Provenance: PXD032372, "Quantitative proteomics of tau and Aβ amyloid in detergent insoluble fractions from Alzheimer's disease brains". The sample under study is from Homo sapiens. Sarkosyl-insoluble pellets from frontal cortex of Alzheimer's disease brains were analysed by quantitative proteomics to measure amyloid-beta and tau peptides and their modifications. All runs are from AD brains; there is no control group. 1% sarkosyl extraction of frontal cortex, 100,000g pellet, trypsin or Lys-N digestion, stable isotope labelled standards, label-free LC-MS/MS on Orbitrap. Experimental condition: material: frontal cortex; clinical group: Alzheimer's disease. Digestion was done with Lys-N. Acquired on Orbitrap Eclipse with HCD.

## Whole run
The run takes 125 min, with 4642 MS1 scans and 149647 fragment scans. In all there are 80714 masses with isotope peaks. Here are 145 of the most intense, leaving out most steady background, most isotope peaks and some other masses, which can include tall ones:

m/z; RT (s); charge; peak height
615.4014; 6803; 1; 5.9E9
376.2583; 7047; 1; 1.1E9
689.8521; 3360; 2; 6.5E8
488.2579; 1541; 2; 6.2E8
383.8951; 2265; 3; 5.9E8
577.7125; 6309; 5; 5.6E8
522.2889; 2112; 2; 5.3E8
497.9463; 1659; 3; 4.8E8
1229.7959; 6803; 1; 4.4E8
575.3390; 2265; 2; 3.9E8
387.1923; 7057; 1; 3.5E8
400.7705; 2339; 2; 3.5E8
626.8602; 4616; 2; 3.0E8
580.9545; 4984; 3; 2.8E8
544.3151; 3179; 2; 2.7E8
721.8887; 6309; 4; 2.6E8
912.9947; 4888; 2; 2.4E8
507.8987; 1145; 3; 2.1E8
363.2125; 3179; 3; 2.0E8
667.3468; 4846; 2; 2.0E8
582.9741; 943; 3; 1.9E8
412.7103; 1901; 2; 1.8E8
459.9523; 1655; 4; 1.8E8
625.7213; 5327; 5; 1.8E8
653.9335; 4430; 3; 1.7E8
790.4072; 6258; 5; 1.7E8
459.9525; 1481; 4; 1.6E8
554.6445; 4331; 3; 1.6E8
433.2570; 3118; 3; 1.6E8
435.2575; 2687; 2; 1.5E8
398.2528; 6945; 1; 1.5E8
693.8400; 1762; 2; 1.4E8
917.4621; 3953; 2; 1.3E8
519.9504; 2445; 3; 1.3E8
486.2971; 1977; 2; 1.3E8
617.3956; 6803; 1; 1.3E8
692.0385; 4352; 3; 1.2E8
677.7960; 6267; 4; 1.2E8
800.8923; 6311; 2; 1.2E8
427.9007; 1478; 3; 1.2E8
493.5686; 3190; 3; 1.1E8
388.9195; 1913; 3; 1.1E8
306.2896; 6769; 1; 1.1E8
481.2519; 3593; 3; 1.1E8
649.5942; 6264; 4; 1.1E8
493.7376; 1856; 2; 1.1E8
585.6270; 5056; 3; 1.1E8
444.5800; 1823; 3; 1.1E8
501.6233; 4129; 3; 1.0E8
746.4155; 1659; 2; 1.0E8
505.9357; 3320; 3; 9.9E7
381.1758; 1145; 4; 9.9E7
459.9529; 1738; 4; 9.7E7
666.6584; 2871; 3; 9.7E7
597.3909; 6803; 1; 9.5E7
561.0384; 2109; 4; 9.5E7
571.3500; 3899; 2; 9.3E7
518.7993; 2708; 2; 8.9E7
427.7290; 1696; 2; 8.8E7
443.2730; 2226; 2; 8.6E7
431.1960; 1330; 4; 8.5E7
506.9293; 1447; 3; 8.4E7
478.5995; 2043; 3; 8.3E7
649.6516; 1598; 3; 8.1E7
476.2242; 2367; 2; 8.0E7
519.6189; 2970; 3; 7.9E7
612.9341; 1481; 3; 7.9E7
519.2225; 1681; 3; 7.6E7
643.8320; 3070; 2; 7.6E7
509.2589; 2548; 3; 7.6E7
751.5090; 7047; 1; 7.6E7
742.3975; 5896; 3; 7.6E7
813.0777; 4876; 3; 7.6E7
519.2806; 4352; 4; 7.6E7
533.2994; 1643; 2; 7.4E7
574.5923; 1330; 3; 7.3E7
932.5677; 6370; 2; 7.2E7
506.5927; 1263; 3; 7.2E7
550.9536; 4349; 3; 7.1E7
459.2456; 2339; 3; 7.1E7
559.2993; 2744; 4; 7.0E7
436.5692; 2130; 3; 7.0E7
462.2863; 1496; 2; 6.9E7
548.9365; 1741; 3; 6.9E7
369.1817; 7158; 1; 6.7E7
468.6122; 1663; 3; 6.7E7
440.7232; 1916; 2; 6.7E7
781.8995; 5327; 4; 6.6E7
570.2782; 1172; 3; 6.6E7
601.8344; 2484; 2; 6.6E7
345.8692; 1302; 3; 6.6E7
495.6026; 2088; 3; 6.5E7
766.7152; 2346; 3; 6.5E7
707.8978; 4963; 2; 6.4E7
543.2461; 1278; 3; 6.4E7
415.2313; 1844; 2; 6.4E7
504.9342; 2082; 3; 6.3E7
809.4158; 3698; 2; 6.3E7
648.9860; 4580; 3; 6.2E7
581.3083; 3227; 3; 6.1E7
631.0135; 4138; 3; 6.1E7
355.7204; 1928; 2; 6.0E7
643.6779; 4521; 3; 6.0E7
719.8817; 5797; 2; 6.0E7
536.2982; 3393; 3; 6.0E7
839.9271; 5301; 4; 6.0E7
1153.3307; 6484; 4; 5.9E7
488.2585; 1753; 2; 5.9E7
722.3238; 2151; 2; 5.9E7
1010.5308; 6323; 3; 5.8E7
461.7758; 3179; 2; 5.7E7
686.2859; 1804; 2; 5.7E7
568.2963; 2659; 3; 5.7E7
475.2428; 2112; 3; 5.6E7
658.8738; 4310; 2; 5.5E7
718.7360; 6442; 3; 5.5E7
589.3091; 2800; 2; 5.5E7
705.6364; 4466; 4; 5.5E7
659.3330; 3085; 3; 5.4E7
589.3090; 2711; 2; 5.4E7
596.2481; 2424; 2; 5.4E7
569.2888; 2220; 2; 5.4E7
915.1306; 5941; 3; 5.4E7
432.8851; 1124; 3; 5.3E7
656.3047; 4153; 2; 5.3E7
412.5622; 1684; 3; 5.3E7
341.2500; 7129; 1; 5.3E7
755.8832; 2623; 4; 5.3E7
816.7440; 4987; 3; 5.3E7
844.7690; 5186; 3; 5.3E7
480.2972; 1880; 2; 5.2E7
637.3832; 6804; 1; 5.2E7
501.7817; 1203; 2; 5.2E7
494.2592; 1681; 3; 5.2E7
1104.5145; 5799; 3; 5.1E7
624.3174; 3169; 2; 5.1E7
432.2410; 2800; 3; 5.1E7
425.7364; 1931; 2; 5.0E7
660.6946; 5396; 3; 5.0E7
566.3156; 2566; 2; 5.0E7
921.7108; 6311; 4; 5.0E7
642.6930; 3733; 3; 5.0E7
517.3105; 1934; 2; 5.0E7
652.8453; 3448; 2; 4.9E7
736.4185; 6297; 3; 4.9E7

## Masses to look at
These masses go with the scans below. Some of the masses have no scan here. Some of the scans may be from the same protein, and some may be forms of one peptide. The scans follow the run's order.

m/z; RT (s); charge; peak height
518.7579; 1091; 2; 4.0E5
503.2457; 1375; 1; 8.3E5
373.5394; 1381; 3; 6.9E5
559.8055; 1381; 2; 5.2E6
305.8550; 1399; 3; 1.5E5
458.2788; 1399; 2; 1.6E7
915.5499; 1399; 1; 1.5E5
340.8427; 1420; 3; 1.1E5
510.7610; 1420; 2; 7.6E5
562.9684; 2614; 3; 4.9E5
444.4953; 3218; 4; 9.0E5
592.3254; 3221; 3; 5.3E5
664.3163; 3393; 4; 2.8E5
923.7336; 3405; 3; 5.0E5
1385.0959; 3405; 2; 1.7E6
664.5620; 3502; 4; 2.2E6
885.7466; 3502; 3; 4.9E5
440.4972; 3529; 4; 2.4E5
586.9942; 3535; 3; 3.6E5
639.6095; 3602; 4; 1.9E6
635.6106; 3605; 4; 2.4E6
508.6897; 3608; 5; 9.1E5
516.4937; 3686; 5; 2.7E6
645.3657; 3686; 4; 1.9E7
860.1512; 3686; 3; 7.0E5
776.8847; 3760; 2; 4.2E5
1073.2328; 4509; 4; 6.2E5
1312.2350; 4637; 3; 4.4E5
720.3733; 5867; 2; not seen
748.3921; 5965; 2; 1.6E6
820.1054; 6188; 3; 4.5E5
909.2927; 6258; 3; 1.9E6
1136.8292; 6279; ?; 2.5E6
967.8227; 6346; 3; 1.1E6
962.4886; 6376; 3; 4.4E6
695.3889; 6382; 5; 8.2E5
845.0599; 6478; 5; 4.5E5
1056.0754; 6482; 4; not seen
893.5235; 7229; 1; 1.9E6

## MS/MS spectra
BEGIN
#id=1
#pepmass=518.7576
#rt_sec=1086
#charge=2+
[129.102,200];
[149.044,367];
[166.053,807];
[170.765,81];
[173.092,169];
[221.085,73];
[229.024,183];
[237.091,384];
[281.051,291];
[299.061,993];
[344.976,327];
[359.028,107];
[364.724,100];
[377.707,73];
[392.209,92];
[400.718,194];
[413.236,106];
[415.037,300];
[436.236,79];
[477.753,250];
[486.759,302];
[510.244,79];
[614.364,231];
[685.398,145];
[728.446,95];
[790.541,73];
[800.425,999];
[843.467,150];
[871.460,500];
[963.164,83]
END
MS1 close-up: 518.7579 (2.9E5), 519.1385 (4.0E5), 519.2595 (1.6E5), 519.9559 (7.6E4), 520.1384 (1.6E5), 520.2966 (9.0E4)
Ions assigned:
  166.053 y1 +M(ox)
  237.091 y2 +A
  614.364 b5
  685.398 b6 +A
  800.425 b7 +D
  400.718 b7++
  871.460 b8 +A
  436.236 b8++
  173.092 y2-CH4SO
  392.209 b7-NH3++
  843.467 a8
  486.759 precursor-CH4SO++
  510.244 precursor-NH3++
Suggested sequence: KRLTDADAM(ox)
ID confidence: very likely
From: ATP synthase F(1) complex subunit alpha, mitochondrial (ATP5F1A, P25705)

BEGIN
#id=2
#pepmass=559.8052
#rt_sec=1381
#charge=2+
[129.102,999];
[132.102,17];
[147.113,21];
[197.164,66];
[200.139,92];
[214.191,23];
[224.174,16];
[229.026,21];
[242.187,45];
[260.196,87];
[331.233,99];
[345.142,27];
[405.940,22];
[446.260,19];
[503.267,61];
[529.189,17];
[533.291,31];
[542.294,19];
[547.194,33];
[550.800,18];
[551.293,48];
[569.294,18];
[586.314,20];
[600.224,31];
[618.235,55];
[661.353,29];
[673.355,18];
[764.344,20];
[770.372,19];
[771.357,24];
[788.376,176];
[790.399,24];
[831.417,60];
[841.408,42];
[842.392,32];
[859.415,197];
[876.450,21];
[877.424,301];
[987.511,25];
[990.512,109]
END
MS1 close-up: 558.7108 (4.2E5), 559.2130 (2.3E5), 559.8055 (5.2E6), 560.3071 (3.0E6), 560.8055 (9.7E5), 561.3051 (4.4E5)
Ions assigned:
  132.102 y1 +L
  260.196 y2 +K
  331.233 y3 +A
  446.260 y4 +D
  533.291 y5 +S
  661.353 y6 +Q
  790.399 y7 +E
  877.424 y8 +S
  990.512 y9 +I
  242.187 b2 +KI
  586.314 b5 +SEQ
  673.355 b6 +S
  788.376 b7 +D
  859.415 b8 +A
  987.511 b9 +K
  224.174 b2-H2O
  569.294 b5-NH3
  770.372 b7-H2O
  771.357 b7-NH3
  841.408 b8-H2O
  842.392 b8-NH3
  214.191 a2
  831.417 a8
  550.800 precursor-H2O++
  551.293 precursor-NH3++
  200.139 internal AK
  345.142 internal SEQ
Suggested sequence: KISEQSDAKL
ID confidence: near certain
From: ATP synthase F(1) complex subunit alpha, mitochondrial (ATP5F1A, P25705)

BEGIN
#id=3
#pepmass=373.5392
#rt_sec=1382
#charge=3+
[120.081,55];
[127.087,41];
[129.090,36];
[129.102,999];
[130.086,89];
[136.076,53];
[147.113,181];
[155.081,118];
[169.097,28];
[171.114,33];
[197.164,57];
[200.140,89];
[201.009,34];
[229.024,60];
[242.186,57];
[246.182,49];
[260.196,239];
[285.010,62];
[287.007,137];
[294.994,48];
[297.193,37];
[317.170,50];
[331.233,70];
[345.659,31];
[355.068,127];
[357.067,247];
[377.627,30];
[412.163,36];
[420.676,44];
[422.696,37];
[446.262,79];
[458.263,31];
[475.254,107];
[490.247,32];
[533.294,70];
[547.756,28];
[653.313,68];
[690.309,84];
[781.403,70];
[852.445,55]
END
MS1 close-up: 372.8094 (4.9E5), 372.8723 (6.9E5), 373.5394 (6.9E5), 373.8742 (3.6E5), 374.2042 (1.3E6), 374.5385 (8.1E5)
The same neutral mass as scan 2, in a different charge state and at about the same time. Shared peaks include that scan's b2, y2, y3, y4 and y5.
Ions assigned:
  260.196 y2 +KL
  331.233 y3 +A
  446.262 y4 +D
  533.294 y5 +S
  242.186 b2 +KI
  458.263 b4 +SE
Suggested sequence: KISEQSDAKL
ID confidence: very likely
From: ATP synthase F(1) complex subunit alpha, mitochondrial (ATP5F1A, P25705)

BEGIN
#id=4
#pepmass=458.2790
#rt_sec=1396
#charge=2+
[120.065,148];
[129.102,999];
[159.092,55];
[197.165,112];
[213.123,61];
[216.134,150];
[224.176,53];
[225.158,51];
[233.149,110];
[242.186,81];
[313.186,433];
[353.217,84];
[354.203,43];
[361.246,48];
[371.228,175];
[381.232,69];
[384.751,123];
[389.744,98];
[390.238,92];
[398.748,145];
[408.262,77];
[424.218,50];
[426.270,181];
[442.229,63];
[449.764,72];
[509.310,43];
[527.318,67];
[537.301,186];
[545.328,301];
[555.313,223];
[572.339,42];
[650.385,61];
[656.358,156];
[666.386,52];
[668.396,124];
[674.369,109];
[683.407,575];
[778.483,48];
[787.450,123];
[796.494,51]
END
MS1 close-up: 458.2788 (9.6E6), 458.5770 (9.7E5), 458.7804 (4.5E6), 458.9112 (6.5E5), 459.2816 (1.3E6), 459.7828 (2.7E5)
Ions assigned:
  120.065 y1 +T
  233.149 y2 +I
  361.246 y3 +K
  545.328 y5 +PS
  674.369 y6 +E
  787.450 y7 +L
  242.186 b2 +KL
  371.228 b3 +E
  555.313 b5 +PS
  683.407 b6 +K
  796.494 b7 +I
  398.748 b7++
  527.318 y5-H2O
  656.358 y6-H2O
  224.176 b2-H2O
  225.158 b2-NH3
  353.217 b3-H2O
  354.203 b3-NH3
  537.301 b5-H2O
  666.386 b6-NH3
  778.483 b7-H2O
  389.744 b7-H2O++
  390.238 b7-NH3++
  449.764 precursor-NH3++
  216.134 internal SK
  313.186 internal PSK
  426.270 internal PSKI
  442.229 internal EPSK
Suggested sequence: KLEPSKIT
ID confidence: near certain
From: ATP synthase F(1) complex subunit alpha, mitochondrial (ATP5F1A, P25705)

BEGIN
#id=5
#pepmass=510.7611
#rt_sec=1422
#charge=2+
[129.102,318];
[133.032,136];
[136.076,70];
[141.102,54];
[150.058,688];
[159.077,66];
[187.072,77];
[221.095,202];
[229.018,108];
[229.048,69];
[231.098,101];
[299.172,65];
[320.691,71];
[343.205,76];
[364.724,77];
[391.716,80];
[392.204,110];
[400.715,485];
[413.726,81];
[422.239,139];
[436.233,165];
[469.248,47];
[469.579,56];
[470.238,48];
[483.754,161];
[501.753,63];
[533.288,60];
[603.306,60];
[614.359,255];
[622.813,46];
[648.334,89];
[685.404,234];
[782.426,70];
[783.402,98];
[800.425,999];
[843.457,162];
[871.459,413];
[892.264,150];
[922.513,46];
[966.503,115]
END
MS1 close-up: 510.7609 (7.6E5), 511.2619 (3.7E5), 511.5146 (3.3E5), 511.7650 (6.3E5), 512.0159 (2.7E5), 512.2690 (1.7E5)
Against scan 1, the neutral mass is about 15.99 Da lighter. Recurring here: that scan's b5, b6, b7, b7++, b8 and b8++. Moved by the same mass: that scan's y1 to 150.058, y2 to 221.095.
Ions assigned:
  150.058 y1 +M
  221.095 y2 +A
  614.359 b5
  685.404 b6 +A
  343.205 b6++
  800.425 b7 +D
  400.715 b7++
  871.459 b8 +A
  436.233 b8++
  299.172 b5-NH3++
  783.402 b7-NH3
  391.716 b7-H2O++
  392.204 b7-NH3++
  501.753 precursor-H2O++
  159.077 internal DA-CO
  187.072 internal DA
Suggested sequence: KRLTDADAM
ID confidence: very likely
From: ATP synthase F(1) complex subunit alpha, mitochondrial (ATP5F1A, P25705)

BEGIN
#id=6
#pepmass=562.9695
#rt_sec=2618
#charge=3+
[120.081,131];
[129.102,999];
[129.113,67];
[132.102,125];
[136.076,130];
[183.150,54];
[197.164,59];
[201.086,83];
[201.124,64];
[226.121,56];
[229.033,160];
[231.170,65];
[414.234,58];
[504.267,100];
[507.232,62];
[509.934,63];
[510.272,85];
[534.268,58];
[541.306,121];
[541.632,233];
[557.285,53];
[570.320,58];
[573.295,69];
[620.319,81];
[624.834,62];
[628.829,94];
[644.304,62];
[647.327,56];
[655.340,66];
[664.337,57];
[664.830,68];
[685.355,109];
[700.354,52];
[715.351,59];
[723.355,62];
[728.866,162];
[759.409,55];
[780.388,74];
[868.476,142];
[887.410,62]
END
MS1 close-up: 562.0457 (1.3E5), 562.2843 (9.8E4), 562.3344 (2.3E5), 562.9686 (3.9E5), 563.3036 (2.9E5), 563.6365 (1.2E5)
Ions assigned:
  132.102 y1 +L
  231.170 y2 +V
  723.355 y14++
  414.234 b4
  570.320 b6 +GV
  685.355 b7 +D
  628.829 b12++
  664.337 b13++ +A
  728.866 b14++ +E
  620.319 b12-NH3++
  655.340 b13-H2O++
  557.285 precursor-NH3+++
Suggested sequence: KLGDGVDKDEAKAEVL
ID confidence: near certain
From: Cytochrome c oxidase assembly factor 7 (COA7, Q96BR5)

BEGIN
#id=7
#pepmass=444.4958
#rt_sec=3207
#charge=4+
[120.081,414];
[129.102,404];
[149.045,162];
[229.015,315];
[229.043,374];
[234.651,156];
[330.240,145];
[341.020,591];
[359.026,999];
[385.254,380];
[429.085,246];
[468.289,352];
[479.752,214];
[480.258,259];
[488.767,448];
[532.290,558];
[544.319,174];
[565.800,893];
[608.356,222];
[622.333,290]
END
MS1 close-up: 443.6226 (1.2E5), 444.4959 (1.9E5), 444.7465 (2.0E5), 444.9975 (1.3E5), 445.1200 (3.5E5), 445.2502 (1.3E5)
Ions assigned:
  385.254 y3 +IRP
  532.290 y4 +M(ox)
  488.767 b8++
  565.800 b10++ +PG
  468.289 y4-CH4SO
  479.752 b8-H2O++
  480.258 b8-H2O++ M+1
Suggested sequence: KYQDRLATPGLM(ox)IRP
ID confidence: very likely
From: Sodium/potassium-transporting ATPase subunit beta-2 (ATP1B2, P14415)

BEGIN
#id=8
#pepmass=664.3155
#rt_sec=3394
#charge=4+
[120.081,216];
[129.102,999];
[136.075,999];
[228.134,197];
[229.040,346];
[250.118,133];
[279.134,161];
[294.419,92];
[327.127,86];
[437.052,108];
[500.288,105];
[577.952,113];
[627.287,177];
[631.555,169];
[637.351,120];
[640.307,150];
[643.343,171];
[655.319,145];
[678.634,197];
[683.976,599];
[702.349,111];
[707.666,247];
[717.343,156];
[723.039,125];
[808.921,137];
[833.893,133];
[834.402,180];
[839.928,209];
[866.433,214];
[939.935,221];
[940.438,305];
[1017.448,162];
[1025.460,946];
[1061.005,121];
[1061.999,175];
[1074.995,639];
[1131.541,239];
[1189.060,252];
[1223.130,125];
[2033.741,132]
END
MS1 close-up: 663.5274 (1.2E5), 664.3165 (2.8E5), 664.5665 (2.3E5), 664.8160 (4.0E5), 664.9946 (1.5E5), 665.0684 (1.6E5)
Ions assigned:
  279.134 y2 +YP
  833.893 b13++
  939.935 b15++ +PD
  1025.460 b17++ +NG
  683.976 b17+++
  1074.995 b18++ +V
  1131.541 b19++ +L
  327.127 internal PDN
  136.075 imm. Y
  834.402 b13++ M+1
  940.438 b15++ M+1
Suggested sequence: KNDVC(cam)RPGRYYEQPDNGVLNYP
ID confidence: very likely
From: Sodium/potassium-transporting ATPase subunit beta-2 (ATP1B2, P14415)

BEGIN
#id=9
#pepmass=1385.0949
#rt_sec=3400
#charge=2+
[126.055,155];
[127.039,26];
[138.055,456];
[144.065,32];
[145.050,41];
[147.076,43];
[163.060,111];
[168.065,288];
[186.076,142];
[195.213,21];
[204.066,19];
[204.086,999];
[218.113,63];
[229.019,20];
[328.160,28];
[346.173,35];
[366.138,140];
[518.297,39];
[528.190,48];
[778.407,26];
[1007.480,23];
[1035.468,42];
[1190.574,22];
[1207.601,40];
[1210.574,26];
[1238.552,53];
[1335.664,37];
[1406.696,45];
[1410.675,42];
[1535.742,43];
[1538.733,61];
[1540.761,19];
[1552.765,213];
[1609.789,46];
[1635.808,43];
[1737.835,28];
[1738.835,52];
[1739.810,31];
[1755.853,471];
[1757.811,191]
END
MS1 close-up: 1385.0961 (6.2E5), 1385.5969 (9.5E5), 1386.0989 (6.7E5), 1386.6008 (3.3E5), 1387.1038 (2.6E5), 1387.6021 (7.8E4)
Ions assigned:
  147.076 y1 +Q
  218.113 y2 +A
  346.173 y3 +Q
  1035.468 y9
  518.297 b4
  778.407 b6 +PY
  1007.480 b8 +ND
  1207.601 b10 +SI
  1335.664 b11 +Q
  1406.696 b12 +A
  328.160 y3-H2O
  1190.574 b10-NH3
  138.055 oxonium HexNAc fragment
  144.065 oxonium HexNAc fragment
  168.065 oxonium HexNAc-2H2O
  186.076 oxonium HexNAc-H2O
  204.086 oxonium HexNAc
  366.138 oxonium HexHexNAc
  528.190 oxonium Hex2HexNAc
  1552.765 Y0
  1755.853 Y1
Suggested sequence: KFLEPYN(HexNAc2Hex5)DSIQAQ
ID confidence: very likely
From: Sodium/potassium-transporting ATPase subunit beta-2 (ATP1B2, P14415)

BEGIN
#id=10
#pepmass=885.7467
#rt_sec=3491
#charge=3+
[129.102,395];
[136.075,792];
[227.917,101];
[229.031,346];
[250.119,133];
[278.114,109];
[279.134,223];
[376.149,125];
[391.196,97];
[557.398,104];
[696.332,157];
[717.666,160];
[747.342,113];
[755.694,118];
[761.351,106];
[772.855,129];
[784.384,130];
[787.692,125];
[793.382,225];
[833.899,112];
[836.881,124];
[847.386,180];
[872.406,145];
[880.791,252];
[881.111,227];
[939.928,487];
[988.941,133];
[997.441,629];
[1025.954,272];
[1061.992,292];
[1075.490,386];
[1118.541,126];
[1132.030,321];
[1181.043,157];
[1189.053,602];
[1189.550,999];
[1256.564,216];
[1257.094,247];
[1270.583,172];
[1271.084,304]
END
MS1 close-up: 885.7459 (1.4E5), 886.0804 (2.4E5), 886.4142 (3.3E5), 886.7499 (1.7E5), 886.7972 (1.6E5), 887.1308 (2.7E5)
Relative to scan 8, this peptide measures about 0.99 Da heavier. Recurring here: scan 8's b15++ and y2. Shifted by that mass, divided by the ion's charge: scan 8's b17++ to 1025.954, b18++ to 1075.490, b19++ to 1132.030.
Ions assigned:
  279.134 y2 +YP
  939.928 b15++
  997.441 b16++ +N(deam)
  1025.954 b17++ +G
  1075.490 b18++ +V
  1132.030 b19++ +L
  1189.053 b20++ +N
  1270.583 b21++ +Y
  376.149 y3-NH3
  696.332 b11-H2O++
  761.351 b12-NH3++
  250.119 internal NY-CO
  278.114 internal NY
  391.196 internal LNY
  136.075 imm. Y
  1189.550 b20++ M+1
  1271.084 b21++ M+1
Suggested sequence: KNDVC(cam)RPGRYYEQPDN(deam)GVLNYP
ID confidence: very likely
From: Sodium/potassium-transporting ATPase subunit beta-2 (ATP1B2, P14415)

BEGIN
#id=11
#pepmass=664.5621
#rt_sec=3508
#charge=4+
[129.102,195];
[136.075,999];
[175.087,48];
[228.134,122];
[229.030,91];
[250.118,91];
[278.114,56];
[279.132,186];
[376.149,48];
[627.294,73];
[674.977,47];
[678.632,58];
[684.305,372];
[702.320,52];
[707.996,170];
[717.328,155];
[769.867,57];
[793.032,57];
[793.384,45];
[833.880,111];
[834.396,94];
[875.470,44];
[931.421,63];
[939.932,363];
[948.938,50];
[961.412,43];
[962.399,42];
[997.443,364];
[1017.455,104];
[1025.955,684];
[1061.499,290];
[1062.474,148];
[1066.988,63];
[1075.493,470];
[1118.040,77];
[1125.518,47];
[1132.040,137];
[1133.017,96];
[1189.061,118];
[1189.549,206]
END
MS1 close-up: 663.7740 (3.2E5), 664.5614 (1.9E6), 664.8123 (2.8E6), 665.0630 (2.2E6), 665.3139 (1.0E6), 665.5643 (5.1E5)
Same neutral mass as scan 10, in a different charge state and at about the same time. Shared peaks include that scan's b15++, b16++, b17++, b18++, b19++, b20++ and y2.
Ions assigned:
  279.132 y2 +YP
  769.867 b12++
  833.880 b13++ +Q
  939.932 b15++ +PD
  997.443 b16++ +N(deam)
  1025.955 b17++ +G
  684.305 b17+++
  1075.493 b18++ +V
  717.328 b18+++
  1132.040 b19++ +L
  1189.061 b20++ +N
  793.032 b20+++
  376.149 y3-NH3
  931.421 b15-NH3++
  1017.455 b17-NH3++
  1066.988 b18-NH3++
  228.134 internal LN
  250.118 internal NY-CO
  278.114 internal NY
  136.075 imm. Y
Suggested sequence: KNDVC(cam)RPGRYYEQPDN(deam)GVLNYP
ID confidence: very likely
From: Sodium/potassium-transporting ATPase subunit beta-2 (ATP1B2, P14415)

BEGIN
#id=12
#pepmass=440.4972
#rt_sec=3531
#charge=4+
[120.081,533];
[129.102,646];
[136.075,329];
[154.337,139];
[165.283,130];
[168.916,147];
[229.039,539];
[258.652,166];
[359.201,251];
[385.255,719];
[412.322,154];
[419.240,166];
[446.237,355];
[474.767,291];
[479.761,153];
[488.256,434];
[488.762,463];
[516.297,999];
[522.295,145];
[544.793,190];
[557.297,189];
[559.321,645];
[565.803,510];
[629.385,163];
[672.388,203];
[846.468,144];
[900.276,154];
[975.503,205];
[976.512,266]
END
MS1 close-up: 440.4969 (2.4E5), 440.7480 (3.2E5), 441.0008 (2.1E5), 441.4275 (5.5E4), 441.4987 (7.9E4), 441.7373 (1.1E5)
Compared with scan 7, the neutral mass is about 15.99 Da lighter. The peaks in common include that scan's b8++, b10++ and y3. Moved by the same mass: scan 7's y4 to 516.297.
Ions assigned:
  385.255 y3 +IRP
  516.297 y4 +M
  258.652 y4++
  629.385 y5 +L
  976.512 b8
  488.762 b8++
  565.803 b10++ +PG
  479.761 b8-H2O++
  557.297 b10-NH3++
  136.075 imm. Y
Suggested sequence: KYQDRLATPGLMIRP
ID confidence: very likely
From: Sodium/potassium-transporting ATPase subunit beta-2 (ATP1B2, P14415)
Likely co-fragmented peptide: KRASGQAFELILSPRS [z=4] - y3 359.201, y4 446.237, y5 559.321, b9 975.503

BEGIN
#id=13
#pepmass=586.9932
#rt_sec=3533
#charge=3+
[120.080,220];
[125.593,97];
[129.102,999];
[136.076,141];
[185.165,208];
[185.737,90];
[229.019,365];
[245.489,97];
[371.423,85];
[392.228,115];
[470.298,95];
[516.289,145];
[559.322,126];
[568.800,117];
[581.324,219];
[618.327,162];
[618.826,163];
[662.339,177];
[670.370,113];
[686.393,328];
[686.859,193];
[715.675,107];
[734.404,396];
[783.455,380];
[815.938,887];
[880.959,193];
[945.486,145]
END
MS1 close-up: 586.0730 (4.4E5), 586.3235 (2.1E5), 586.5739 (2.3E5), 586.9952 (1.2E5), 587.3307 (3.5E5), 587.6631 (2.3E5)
Ions assigned:
  516.289 y4
  686.393 y6 +GL
  783.455 y7 +P
  392.228 y7++
  670.370 y12++
  734.404 y13++ +Q
  815.938 y14++ +Y
  581.324 precursor-NH3+++
  136.076 imm. Y
Suggested sequence: KYQDRLATPGLMIRP
ID confidence: very likely
From: Sodium/potassium-transporting ATPase subunit beta-2 (ATP1B2, P14415)

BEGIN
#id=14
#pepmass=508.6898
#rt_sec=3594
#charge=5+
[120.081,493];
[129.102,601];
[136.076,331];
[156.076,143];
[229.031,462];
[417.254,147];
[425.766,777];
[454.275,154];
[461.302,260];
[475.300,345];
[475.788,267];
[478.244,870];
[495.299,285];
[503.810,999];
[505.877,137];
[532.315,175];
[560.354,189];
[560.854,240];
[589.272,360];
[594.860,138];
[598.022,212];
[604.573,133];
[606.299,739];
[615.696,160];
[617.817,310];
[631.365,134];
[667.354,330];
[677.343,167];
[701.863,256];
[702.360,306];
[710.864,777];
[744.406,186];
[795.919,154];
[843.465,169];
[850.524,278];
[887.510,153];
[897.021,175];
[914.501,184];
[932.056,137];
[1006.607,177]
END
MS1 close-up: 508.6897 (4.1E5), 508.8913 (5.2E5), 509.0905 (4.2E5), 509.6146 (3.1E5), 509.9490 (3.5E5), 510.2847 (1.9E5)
Ions assigned:
  478.244 y4
  606.299 y5 +Q
  677.343 y6 +A
  617.817 y12++
  667.354 y13++ +V
  710.864 y14++ +S
  795.919 y16++ +GL
  850.524 b8
  425.766 b8++
  475.300 b9++ +V
  1006.607 b10 +G
  503.810 b10++
  560.354 b11++ +L
  598.022 b18+++
  932.056 b19++ +A
  589.272 y5-NH3
  701.863 y14-H2O++
  702.360 y14-NH3++
  417.254 b8-NH3++
  495.299 b10-NH3++
  594.860 b12-H2O++
  560.854 b11++ M+1
Suggested sequence: KGIRPAINVGLSVSRVGSAAQTRAM
ID confidence: very likely
From: ATP synthase F(1) complex subunit alpha, mitochondrial (ATP5F1A, P25705)

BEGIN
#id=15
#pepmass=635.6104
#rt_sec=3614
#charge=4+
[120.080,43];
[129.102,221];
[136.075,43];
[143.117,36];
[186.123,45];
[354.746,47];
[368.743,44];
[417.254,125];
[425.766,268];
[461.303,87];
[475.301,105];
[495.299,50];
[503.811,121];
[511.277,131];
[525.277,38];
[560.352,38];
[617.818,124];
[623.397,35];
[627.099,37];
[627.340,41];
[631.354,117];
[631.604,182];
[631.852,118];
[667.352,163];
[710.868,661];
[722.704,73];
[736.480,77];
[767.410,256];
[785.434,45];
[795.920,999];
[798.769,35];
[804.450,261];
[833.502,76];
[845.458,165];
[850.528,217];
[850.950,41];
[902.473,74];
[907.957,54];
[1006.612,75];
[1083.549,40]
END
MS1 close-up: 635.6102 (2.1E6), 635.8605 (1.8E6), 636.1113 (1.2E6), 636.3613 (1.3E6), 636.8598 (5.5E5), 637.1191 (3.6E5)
Same neutral mass as scan 14, at another charge and at about the same time. The peaks in common include scan 14's b9++, b10, b10++, b11++, y12++, y13++, y14++ and y16++.
Ions assigned:
  617.818 y12++
  667.352 y13++ +V
  710.868 y14++ +S
  767.410 y15++ +L
  795.920 y16++ +G
  845.458 y17++ +V
  902.473 y18++ +N
  785.434 y23+++
  804.450 y24+++ +G
  186.123 b2 +KG
  623.397 b6
  736.480 b7 +I
  368.743 b7++
  850.528 b8 +N
  425.766 b8++
  475.301 b9++ +V
  1006.612 b10 +G
  503.811 b10++
  560.352 b11++ +L
  833.502 b8-NH3
  417.254 b8-NH3++
  495.299 b10-NH3++
  631.354 precursor-NH3++++
  631.604 precursor-NH3++++ M+1
  631.852 precursor-NH3++++ M+2
Suggested sequence: KGIRPAINVGLSVSRVGSAAQTRAM
ID confidence: very likely
From: ATP synthase F(1) complex subunit alpha, mitochondrial (ATP5F1A, P25705)

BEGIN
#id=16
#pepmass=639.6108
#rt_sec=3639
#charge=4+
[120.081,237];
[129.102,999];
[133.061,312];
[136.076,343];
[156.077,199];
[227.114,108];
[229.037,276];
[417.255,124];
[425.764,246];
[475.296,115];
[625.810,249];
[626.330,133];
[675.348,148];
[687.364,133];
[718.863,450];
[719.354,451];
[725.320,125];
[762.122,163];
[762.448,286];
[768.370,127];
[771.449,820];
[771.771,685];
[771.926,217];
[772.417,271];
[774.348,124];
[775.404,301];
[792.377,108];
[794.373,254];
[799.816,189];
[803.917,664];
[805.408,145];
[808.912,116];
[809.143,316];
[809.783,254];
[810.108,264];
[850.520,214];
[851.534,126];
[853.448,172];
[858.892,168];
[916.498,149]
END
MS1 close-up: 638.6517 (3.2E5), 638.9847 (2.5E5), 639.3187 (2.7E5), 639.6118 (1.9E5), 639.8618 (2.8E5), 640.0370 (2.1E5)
Against scan 14, the neutral mass is about 16.00 Da heavier. Shared peaks include scan 14's b8, b8++ and b9++. Moved by the same mass, divided by the ion's charge: that scan's y12++ to 625.810, y13++ to 675.348, y14++ to 718.863, y16++ to 803.917.
Ions assigned:
  625.810 y12++
  675.348 y13++ +V
  718.863 y14++ +S
  775.404 y15++ +L
  803.917 y16++ +G
  853.448 y17++ +V
  850.520 b8
  425.764 b8++
  475.296 b9++ +V
  417.255 b8-NH3++
Suggested sequence: KGIRPAINVGLSVSRVGSAAQTRAM(ox)
ID confidence: very likely
From: ATP synthase F(1) complex subunit alpha, mitochondrial (ATP5F1A, P25705)

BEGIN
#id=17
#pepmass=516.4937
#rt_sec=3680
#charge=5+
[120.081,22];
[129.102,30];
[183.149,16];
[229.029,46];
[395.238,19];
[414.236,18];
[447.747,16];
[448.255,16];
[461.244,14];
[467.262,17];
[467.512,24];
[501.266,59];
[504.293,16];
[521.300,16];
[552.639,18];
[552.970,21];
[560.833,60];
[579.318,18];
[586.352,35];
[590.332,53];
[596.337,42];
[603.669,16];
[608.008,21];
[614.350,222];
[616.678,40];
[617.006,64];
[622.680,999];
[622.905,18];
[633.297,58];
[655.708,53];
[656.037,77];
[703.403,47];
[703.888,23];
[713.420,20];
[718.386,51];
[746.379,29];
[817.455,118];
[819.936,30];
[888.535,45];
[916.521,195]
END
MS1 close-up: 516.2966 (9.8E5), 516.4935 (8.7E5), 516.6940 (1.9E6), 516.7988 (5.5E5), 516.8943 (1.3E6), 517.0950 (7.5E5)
Ions assigned:
  461.244 y4
  633.297 y6 +GD
  746.379 y7 +I
  552.639 y15+++
  590.332 y16+++ +I
  622.680 y17+++ +P
  655.708 y18+++ +V
  817.455 y23+++
  414.236 b4
  501.266 b5 +S
  614.350 b6 +L
  713.420 b7 +V
  819.936 y15-NH3++
  596.337 b6-H2O
  552.970 y15+++ M+1
  656.037 y18+++ M+1
Suggested sequence: KAVDSLVPIGRGQRELIIGDRQTG
ID confidence: very likely
From: ATP synthase F(1) complex subunit alpha, mitochondrial (ATP5F1A, P25705)

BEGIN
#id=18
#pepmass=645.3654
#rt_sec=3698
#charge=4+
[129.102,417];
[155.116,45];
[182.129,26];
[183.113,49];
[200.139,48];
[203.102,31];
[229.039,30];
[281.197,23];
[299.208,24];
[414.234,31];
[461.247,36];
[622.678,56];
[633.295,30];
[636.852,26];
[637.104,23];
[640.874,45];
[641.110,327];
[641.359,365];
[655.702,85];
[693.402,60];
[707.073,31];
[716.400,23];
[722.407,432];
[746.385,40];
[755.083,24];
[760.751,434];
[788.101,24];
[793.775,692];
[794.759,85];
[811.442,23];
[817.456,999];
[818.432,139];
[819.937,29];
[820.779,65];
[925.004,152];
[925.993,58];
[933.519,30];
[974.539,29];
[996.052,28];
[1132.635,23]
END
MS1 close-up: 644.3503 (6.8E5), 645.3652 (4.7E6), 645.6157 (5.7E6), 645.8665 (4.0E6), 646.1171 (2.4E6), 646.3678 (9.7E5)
The same neutral mass as scan 17, in a different charge state and at about the same time. Recurring here: that scan's b4, y4, y6, y7, y17+++, y18+++ and y23+++.
Ions assigned:
  461.247 y4
  633.295 y6 +GD
  746.385 y7 +I
  933.519 y17++
  622.678 y17+++
  655.702 y18+++ +V
  693.402 y19+++ +L
  722.407 y20+++ +S
  760.751 y21+++ +D
  793.775 y22+++ +V
  817.456 y23+++ +A
  200.139 b2 +KA
  299.208 b3 +V
  414.234 b4 +D
  819.937 y15-NH3++
  925.004 y17-NH3++
  974.539 y18-NH3++
  182.129 b2-H2O
  183.113 b2-NH3
  281.197 b3-H2O
  640.874 precursor-H2O++++
  641.110 precursor-NH3++++
  641.359 precursor-NH3++++ M+1
Suggested sequence: KAVDSLVPIGRGQRELIIGDRQTG
ID confidence: very likely
From: ATP synthase F(1) complex subunit alpha, mitochondrial (ATP5F1A, P25705)

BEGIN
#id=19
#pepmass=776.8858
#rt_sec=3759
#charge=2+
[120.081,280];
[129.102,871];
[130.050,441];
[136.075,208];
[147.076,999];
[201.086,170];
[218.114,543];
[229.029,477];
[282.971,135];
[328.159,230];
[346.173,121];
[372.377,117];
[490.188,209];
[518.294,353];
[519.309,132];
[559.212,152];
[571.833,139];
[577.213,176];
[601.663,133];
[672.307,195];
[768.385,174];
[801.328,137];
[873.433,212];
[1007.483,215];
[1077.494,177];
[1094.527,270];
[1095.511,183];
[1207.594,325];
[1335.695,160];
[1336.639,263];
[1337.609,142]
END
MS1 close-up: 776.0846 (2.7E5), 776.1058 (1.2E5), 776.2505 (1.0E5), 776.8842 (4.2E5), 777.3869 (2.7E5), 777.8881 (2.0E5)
Ions assigned:
  147.076 y1 +Q
  218.114 y2 +A
  346.173 y3 +Q
  518.294 b4
  1007.483 b8
  1094.527 b9 +S
  1207.594 b10 +I
  130.050 y1-NH3
  201.086 y2-NH3
  328.159 y3-H2O
  1077.494 b9-NH3
  768.385 precursor-NH3++
  120.081 imm. F
  136.075 imm. Y
Suggested sequence: KFLEPYNDSIQAQ
ID confidence: near certain
From: Sodium/potassium-transporting ATPase subunit beta-2 (ATP1B2, P14415)

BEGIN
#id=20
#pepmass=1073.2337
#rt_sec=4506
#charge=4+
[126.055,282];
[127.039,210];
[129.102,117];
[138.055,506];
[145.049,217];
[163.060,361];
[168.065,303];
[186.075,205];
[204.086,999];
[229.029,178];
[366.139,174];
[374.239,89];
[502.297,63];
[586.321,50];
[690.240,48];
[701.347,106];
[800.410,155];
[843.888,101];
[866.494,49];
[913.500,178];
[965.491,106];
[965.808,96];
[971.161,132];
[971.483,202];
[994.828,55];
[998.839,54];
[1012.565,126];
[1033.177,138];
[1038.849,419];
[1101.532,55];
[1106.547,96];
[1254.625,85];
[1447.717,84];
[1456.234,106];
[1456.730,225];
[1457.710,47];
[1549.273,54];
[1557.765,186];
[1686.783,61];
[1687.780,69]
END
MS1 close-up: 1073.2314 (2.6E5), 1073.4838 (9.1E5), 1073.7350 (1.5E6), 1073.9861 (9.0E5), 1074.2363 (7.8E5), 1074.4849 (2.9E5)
Ions assigned:
  374.239 y3 +KLN
  502.297 y4 +Q
  866.494 y7 +QHV
  1254.625 y10 +SWD
  1686.783 y14
  843.888 y14++
  586.321 b5
  701.347 b6 +D
  800.410 b7 +V
  913.500 b8 +I
  1012.565 b9 +V
  138.055 oxonium HexNAc fragment
  168.065 oxonium HexNAc-2H2O
  186.075 oxonium HexNAc-H2O
  204.086 oxonium HexNAc
  366.139 oxonium HexHexNAc
  971.161 Y0+++
  1038.849 Y1+++
  1106.547 Y2+++
  1456.234 Y0++
  1557.765 Y1++
  1456.730 Y0++ M+1
  1687.780 y14 M+1
Suggested sequence: KTENLDVIVN(HexNAc2Hex6)VSDTESWDQHVQKLN
ID confidence: very likely
From: Sodium/potassium-transporting ATPase subunit beta-2 (ATP1B2, P14415)

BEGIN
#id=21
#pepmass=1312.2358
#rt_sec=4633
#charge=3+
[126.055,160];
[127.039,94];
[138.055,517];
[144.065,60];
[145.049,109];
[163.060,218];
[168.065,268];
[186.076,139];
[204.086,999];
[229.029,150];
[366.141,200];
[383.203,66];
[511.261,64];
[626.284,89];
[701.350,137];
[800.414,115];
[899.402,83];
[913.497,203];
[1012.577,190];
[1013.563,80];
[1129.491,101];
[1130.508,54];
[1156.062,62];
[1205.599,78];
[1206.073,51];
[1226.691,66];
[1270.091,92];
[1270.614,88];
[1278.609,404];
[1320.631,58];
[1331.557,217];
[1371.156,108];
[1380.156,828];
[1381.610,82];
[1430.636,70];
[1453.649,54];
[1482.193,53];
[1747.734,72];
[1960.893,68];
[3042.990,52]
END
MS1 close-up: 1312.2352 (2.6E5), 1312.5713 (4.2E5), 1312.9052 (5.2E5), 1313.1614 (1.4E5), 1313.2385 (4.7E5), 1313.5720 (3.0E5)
Ions assigned:
  383.203 y3 +HVQ
  511.261 y4 +Q
  626.284 y5 +D
  899.402 y7 +SW
  1129.491 y9 +TE
  1331.557 y11 +SD
  1430.636 y12 +V
  701.350 b6
  800.414 b7 +V
  913.497 b8 +I
  1012.577 b9 +V
  1156.062 b20++
  1205.599 b21++ +V
  1206.073 y21-NH3++
  138.055 oxonium HexNAc fragment
  144.065 oxonium HexNAc fragment
  168.065 oxonium HexNAc-2H2O
  186.076 oxonium HexNAc-H2O
  204.086 oxonium HexNAc
  366.141 oxonium HexHexNAc
  1278.609 Y0++
  1380.156 Y1++
Suggested sequence: KTENLDVIVN(HexNAc2Hex6)VSDTESWDQHVQ
ID confidence: very likely
From: Sodium/potassium-transporting ATPase subunit beta-2 (ATP1B2, P14415)

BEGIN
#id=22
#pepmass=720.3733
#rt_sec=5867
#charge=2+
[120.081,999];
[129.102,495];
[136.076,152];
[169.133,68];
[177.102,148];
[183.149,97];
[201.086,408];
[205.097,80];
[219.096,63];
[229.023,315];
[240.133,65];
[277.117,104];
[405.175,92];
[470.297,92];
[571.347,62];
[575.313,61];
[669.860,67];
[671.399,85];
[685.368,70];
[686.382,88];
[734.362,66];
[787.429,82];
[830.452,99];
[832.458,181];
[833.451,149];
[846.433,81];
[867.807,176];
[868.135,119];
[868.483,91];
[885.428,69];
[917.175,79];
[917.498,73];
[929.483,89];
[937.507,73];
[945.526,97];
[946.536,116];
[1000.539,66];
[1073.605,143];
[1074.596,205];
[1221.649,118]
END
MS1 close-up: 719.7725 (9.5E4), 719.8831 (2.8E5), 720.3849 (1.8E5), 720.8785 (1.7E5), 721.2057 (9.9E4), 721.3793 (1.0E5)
Ions assigned:
  219.096 y2 +EA
  470.297 b4
  571.347 b5 +T
  686.382 b6 +N(deam)
  833.451 b7 +F
  946.536 b8 +L
  1074.596 b10 +AG
  1221.649 b11 +F
  201.086 y2-H2O
  405.175 y4-H2O
  240.133 b2-H2O
  929.483 b8-NH3
  1000.539 b9-NH3
  177.102 internal GF-CO
  205.097 internal GF
  120.081 imm. F
Suggested sequence: KEIVTN(deam)FLAGFEA
ID confidence: near certain
From: ATP synthase F(1) complex subunit alpha, mitochondrial (ATP5F1A, P25705)

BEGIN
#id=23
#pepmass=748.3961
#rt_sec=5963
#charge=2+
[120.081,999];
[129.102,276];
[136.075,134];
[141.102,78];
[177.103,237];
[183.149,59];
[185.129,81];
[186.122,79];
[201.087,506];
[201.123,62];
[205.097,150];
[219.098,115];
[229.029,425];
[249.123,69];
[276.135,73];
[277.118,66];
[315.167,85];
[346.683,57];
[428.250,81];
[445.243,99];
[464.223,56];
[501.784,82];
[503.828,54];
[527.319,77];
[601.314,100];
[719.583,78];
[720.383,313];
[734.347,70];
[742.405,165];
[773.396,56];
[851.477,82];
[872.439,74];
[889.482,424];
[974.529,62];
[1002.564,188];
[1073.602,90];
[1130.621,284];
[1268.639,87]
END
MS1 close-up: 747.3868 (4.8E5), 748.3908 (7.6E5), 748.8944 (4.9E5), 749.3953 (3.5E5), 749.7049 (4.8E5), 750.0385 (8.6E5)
Ions assigned:
  219.098 y2 +EA
  186.122 b1 +(cam)-K
  315.167 b2 +E
  428.250 b3 +I
  527.319 b4 +V
  742.405 b6 +TN
  889.482 b7 +F
  445.243 b7++
  1002.564 b8 +L
  501.784 b8++
  1073.602 b9 +A
  1130.621 b10 +G
  201.087 y2-H2O
  177.103 internal GF-CO
  185.129 internal LA
  201.123 internal VT
  205.097 internal GF
  249.123 internal FE-CO
  276.135 internal AGF
  277.118 internal FE
  120.081 imm. F
Suggested sequence: (cam)-KEIVTNFLAGFEA
ID confidence: toss-up
Could also be: KE(cam)IVTNFLAGFEA - long shot; K(cam)EIVTNFLAGFEA - long shot
Localization is not certain.
From: ATP synthase F(1) complex subunit alpha, mitochondrial (ATP5F1A, P25705)

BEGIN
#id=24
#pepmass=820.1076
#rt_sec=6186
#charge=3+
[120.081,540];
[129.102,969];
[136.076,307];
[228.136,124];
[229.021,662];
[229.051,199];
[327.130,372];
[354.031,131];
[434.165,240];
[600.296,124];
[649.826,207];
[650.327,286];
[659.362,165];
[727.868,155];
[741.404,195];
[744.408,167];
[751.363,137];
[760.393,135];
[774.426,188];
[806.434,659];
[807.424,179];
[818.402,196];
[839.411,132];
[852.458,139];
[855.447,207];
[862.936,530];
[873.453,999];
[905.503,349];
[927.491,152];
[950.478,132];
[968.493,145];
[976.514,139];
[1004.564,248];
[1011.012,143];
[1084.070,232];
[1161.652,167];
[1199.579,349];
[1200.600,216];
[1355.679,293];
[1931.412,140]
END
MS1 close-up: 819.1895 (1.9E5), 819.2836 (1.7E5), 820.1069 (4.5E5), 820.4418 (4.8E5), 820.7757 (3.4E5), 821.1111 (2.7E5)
Ions assigned:
  659.362 y6
  806.434 y7 +F
  905.503 y8 +V
  1004.564 y9 +V
  744.408 b7
  873.453 b8 +E
  1199.579 b11 +PDN
  600.296 b11++
  649.826 b12++ +V
  1355.679 b13 +G
  727.868 b14++ +V
  855.447 b8-H2O
  228.136 internal LN
  327.130 internal PDN
  434.165 internal FGND
  120.081 imm. F
  650.327 b12++ M+1
Suggested sequence: KGMSLNLEPDNVGVVVFGNDKLI
ID confidence: very likely
From: ATP synthase F(1) complex subunit alpha, mitochondrial (ATP5F1A, P25705)

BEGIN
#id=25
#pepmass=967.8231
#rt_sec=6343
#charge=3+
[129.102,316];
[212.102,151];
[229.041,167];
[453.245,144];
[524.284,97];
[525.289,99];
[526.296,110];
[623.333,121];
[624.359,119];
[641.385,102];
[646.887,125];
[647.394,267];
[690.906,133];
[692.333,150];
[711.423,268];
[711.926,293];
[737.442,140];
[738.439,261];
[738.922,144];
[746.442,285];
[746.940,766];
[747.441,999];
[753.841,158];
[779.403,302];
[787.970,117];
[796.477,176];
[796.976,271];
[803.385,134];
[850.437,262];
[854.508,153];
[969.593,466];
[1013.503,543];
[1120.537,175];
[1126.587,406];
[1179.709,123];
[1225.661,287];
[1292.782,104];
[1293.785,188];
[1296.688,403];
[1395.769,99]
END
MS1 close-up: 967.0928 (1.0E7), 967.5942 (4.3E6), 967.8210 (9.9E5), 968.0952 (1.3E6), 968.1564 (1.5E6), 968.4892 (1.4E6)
Ions assigned:
  779.403 y7
  850.437 y8 +A
  1013.503 y9 +Y
  1126.587 y10 +I
  1225.661 y11 +V
  1296.688 y12 +A
  1395.769 y13 +V
  692.333 b6
  1120.537 b10
  753.841 b13++ +EEQ
  803.385 b14++ +V
Suggested sequence: KQGQYSPM(ox)AIEEQVAVIYAGVRGYLD
ID confidence: very likely
From: ATP synthase F(1) complex subunit alpha, mitochondrial (ATP5F1A, P25705)

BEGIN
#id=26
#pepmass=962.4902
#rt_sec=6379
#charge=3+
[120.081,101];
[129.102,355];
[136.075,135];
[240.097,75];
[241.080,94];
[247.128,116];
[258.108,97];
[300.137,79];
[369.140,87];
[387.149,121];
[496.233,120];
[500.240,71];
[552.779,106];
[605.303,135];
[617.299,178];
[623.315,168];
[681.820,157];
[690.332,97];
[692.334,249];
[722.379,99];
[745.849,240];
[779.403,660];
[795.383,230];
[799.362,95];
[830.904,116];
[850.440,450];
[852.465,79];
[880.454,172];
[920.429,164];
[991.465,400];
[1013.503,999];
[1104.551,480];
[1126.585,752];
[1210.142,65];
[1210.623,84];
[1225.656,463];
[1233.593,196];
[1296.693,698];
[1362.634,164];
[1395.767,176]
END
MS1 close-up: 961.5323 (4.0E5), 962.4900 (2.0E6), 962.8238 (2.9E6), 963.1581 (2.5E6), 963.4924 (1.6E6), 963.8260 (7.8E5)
Compared with scan 25, the neutral mass is about 16.00 Da lighter. Recurring here: that scan's b6, y7, y8, y9, y10, y11, y12 and y13. Shifted by that mass, divided by the ion's charge: that scan's b10 to 1104.551, b13++ to 745.849, b14++ to 795.383.
Ions assigned:
  247.128 y2 +LD
  623.315 y5 +RGY
  722.379 y6 +V
  779.403 y7 +G
  850.440 y8 +A
  1013.503 y9 +Y
  1126.585 y10 +I
  1225.656 y11 +V
  1296.693 y12 +A
  1395.767 y13 +V
  605.303 b5
  692.334 b6 +S
  920.429 b8 +PM
  991.465 b9 +A
  496.233 b9++
  1104.551 b10 +I
  552.779 b10++
  1233.593 b11 +E
  617.299 b11++
  1362.634 b12 +E
  681.820 b12++
  745.849 b13++ +Q
  795.383 b14++ +V
  830.904 b15++ +A
  120.081 b2-H2O++
  240.097 internal EQ-H2O
  258.108 internal EQ
  300.137 internal PMA
  369.140 internal EEQ-H2O
  387.149 internal EEQ
  136.075 imm. Y
Suggested sequence: KQGQYSPMAIEEQVAVIYAGVRGYLD
ID confidence: near certain
From: ATP synthase F(1) complex subunit alpha, mitochondrial (ATP5F1A, P25705)

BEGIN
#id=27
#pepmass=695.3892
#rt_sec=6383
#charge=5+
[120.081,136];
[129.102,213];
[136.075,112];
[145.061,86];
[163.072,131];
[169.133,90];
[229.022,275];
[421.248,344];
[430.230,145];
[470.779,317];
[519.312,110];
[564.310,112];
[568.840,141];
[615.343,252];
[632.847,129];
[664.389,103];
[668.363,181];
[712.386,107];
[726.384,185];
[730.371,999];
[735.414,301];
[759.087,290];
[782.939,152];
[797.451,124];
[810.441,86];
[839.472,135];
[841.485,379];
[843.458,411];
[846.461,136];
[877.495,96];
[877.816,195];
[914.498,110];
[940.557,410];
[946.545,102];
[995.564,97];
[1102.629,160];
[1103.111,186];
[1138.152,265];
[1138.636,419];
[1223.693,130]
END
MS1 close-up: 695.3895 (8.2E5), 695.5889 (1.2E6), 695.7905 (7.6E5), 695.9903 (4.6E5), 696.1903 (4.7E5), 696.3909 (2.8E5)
Ions assigned:
  163.072 y2 +GS
  430.230 y5 +GPI
  615.343 y7 +GK
  730.371 y8 +D
  843.458 y9 +I
  914.498 y10 +A
  841.485 b8
  421.248 b8++
  940.557 b9 +V
  470.779 b9++
  519.312 b10++ +P
  568.840 b11++ +V
  726.384 b14++ +GEE
  782.939 b15++ +L
  839.472 b16++ +L
  995.564 b19++ +GRV
  1102.629 b21++ +VD
  735.414 b21+++
  1138.152 b22++ +A
  759.087 b22+++
  877.495 b26+++
  145.061 y2-H2O
Suggested sequence: KRTGAIVDVPVGEELLGRVVDALGNAIDGKGPIGS
ID confidence: very likely
From: ATP synthase F(1) complex subunit alpha, mitochondrial (ATP5F1A, P25705)

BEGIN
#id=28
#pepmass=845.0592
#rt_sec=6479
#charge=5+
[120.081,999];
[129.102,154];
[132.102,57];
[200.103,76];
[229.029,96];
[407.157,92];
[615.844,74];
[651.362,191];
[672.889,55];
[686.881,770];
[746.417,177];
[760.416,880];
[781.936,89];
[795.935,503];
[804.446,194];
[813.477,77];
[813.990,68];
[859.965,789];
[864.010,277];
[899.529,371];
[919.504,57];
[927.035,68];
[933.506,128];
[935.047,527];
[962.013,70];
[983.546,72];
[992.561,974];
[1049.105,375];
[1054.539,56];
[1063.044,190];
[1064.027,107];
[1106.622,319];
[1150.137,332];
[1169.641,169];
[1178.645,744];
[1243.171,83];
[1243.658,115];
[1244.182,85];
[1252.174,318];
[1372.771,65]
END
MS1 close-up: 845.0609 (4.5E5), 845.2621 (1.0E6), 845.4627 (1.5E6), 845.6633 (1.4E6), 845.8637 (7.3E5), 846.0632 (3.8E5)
Ions assigned:
  132.102 y1 +L
  864.010 y15++
  899.529 y16++ +A
  935.047 y17++ +A
  992.561 y18++ +D
  1049.105 y19++ +L
  1106.622 y20++ +D
  1150.137 y21++ +S
  1178.645 y22++ +G
  1252.174 y23++ +F
  615.844 b10++
  651.362 b11++ +A
  1372.771 b12 +A
  686.881 b12++
  760.416 b13++ +F
  795.935 b14++ +A
  859.965 b15++ +Q
  933.506 b16++ +F
  962.013 b17++ +G
  1063.044 b19++ +SD
  983.546 y18-H2O++
  1169.641 y22-H2O++
  1243.171 y23-H2O++
  1243.658 y23-NH3++
  200.103 internal AQ
  407.157 internal FGSD
  120.081 imm. F
Suggested sequence: KLELAQYREVAAFAQFGSDLDAATQQLLSRGVRLTELL
ID confidence: very likely
From: ATP synthase F(1) complex subunit alpha, mitochondrial (ATP5F1A, P25705)

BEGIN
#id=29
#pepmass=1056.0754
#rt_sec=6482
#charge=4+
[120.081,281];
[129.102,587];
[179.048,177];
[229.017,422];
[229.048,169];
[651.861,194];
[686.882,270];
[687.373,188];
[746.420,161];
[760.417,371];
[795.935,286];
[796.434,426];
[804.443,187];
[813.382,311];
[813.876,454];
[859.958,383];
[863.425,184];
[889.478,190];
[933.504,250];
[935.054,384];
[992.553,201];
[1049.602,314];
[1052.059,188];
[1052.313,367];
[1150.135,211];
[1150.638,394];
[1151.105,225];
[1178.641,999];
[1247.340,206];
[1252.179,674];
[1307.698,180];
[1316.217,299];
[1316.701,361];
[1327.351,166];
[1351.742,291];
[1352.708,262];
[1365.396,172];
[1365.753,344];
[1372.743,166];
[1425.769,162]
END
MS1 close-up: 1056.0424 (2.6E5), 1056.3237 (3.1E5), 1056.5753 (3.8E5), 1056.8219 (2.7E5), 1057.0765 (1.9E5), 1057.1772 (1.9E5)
The same neutral mass as scan 28, at another charge and at about the same time. Shared peaks include scan 28's b14++, b15++, b16++, y17++, y18++, y21++, y22++ and y23++.
Ions assigned:
  935.054 y17++
  992.553 y18++ +D
  1150.135 y21++ +SDL
  1178.641 y22++ +G
  1252.179 y23++ +F
  1316.217 y24++ +Q
  1351.742 y25++ +A
  1327.351 y36+++
  1372.743 b12
  686.882 b12++
  760.417 b13++ +F
  795.935 b14++ +A
  859.958 b15++ +Q
  933.504 b16++ +F
  1307.698 y24-NH3++
  120.081 imm. F
  796.434 b14++ M+1
  1150.638 y21++ M+1
Suggested sequence: KLELAQYREVAAFAQFGSDLDAATQQLLSRGVRLTELL
ID confidence: toss-up
From: ATP synthase F(1) complex subunit alpha, mitochondrial (ATP5F1A, P25705), if the peptide is right

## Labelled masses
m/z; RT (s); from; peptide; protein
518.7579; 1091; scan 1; KRLTDADAM(ox); ATP5F1A
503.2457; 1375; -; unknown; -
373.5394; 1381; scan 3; KISEQSDAKL; ATP5F1A
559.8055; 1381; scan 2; KISEQSDAKL; ATP5F1A
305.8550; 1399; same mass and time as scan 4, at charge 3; KLEPSKIT; ATP5F1A
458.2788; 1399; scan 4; KLEPSKIT; ATP5F1A
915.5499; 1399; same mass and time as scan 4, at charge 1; KLEPSKIT; ATP5F1A
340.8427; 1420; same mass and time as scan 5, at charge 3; KRLTDADAM; ATP5F1A
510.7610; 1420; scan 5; KRLTDADAM; ATP5F1A
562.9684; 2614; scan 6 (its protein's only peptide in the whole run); KLGDGVDKDEAKAEVL; COA7 (rests on one peptide)
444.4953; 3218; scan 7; KYQDRLATPGLM(ox)IRP; ATP1B2
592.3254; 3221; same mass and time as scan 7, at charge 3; KYQDRLATPGLM(ox)IRP; ATP1B2
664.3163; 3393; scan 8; KNDVC(cam)RPGRYYEQPDNGVLNYP; ATP1B2
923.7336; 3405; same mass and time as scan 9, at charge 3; KFLEPYN(HexNAc2Hex5)DSIQAQ; ATP1B2
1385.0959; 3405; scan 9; KFLEPYN(HexNAc2Hex5)DSIQAQ; ATP1B2
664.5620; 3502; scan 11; KNDVC(cam)RPGRYYEQPDN(deam)GVLNYP; ATP1B2
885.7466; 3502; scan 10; KNDVC(cam)RPGRYYEQPDN(deam)GVLNYP; ATP1B2
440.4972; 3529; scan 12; KYQDRLATPGLMIRP; ATP1B2
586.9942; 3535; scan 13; KYQDRLATPGLMIRP; ATP1B2
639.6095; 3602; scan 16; KGIRPAINVGLSVSRVGSAAQTRAM(ox); ATP5F1A
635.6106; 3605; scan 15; KGIRPAINVGLSVSRVGSAAQTRAM; ATP5F1A
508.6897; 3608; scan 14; KGIRPAINVGLSVSRVGSAAQTRAM; ATP5F1A
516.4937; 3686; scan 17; KAVDSLVPIGRGQRELIIGDRQTG; ATP5F1A
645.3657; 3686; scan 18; KAVDSLVPIGRGQRELIIGDRQTG; ATP5F1A
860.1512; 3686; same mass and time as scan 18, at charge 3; KAVDSLVPIGRGQRELIIGDRQTG; ATP5F1A
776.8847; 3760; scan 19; KFLEPYNDSIQAQ; ATP1B2
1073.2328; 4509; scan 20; KTENLDVIVN(HexNAc2Hex6)VSDTESWDQHVQKLN; ATP1B2
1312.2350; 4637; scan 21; KTENLDVIVN(HexNAc2Hex6)VSDTESWDQHVQ; ATP1B2
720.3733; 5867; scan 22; KEIVTN(deam)FLAGFEA; ATP5F1A
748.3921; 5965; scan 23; (cam)-KEIVTNFLAGFEA (site uncertain); ATP5F1A
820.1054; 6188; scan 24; KGMSLNLEPDNVGVVVFGNDKLI; ATP5F1A
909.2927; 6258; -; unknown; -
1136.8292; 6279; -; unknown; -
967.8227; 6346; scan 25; KQGQYSPM(ox)AIEEQVAVIYAGVRGYLD; ATP5F1A
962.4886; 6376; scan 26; KQGQYSPMAIEEQVAVIYAGVRGYLD; ATP5F1A
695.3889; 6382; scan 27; KRTGAIVDVPVGEELLGRVVDALGNAIDGKGPIGS; ATP5F1A
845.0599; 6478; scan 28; KLELAQYREVAAFAQFGSDLDAATQQLLSRGVRLTELL; ATP5F1A
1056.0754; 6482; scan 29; KLELAQYREVAAFAQFGSDLDAATQQLLSRGVRLTELL (uncertain); ATP5F1A, if the peptide is right
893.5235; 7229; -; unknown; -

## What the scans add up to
- Scans 1, 2, 3, 4, 5, 14, 15, 16, 17, 18, 22, 23, 24, 25, 26, 27 and 28: 10 peptides of ATP synthase F(1) complex subunit alpha, mitochondrial (ATP5F1A, P25705). These scans cover residues 103-125, 132-166, 194-217, 261-269, 402-426, 434-505 and 531-553 of its 553 residues. Scan 29 may belong here too.
- Scans 7, 8, 9, 10, 11, 12, 13, 19, 20 and 21: 5 peptides of Sodium/potassium-transporting ATPase subunit beta-2 (ATP1B2, P14415). These scans cover residues 72-146 of its 290 residues.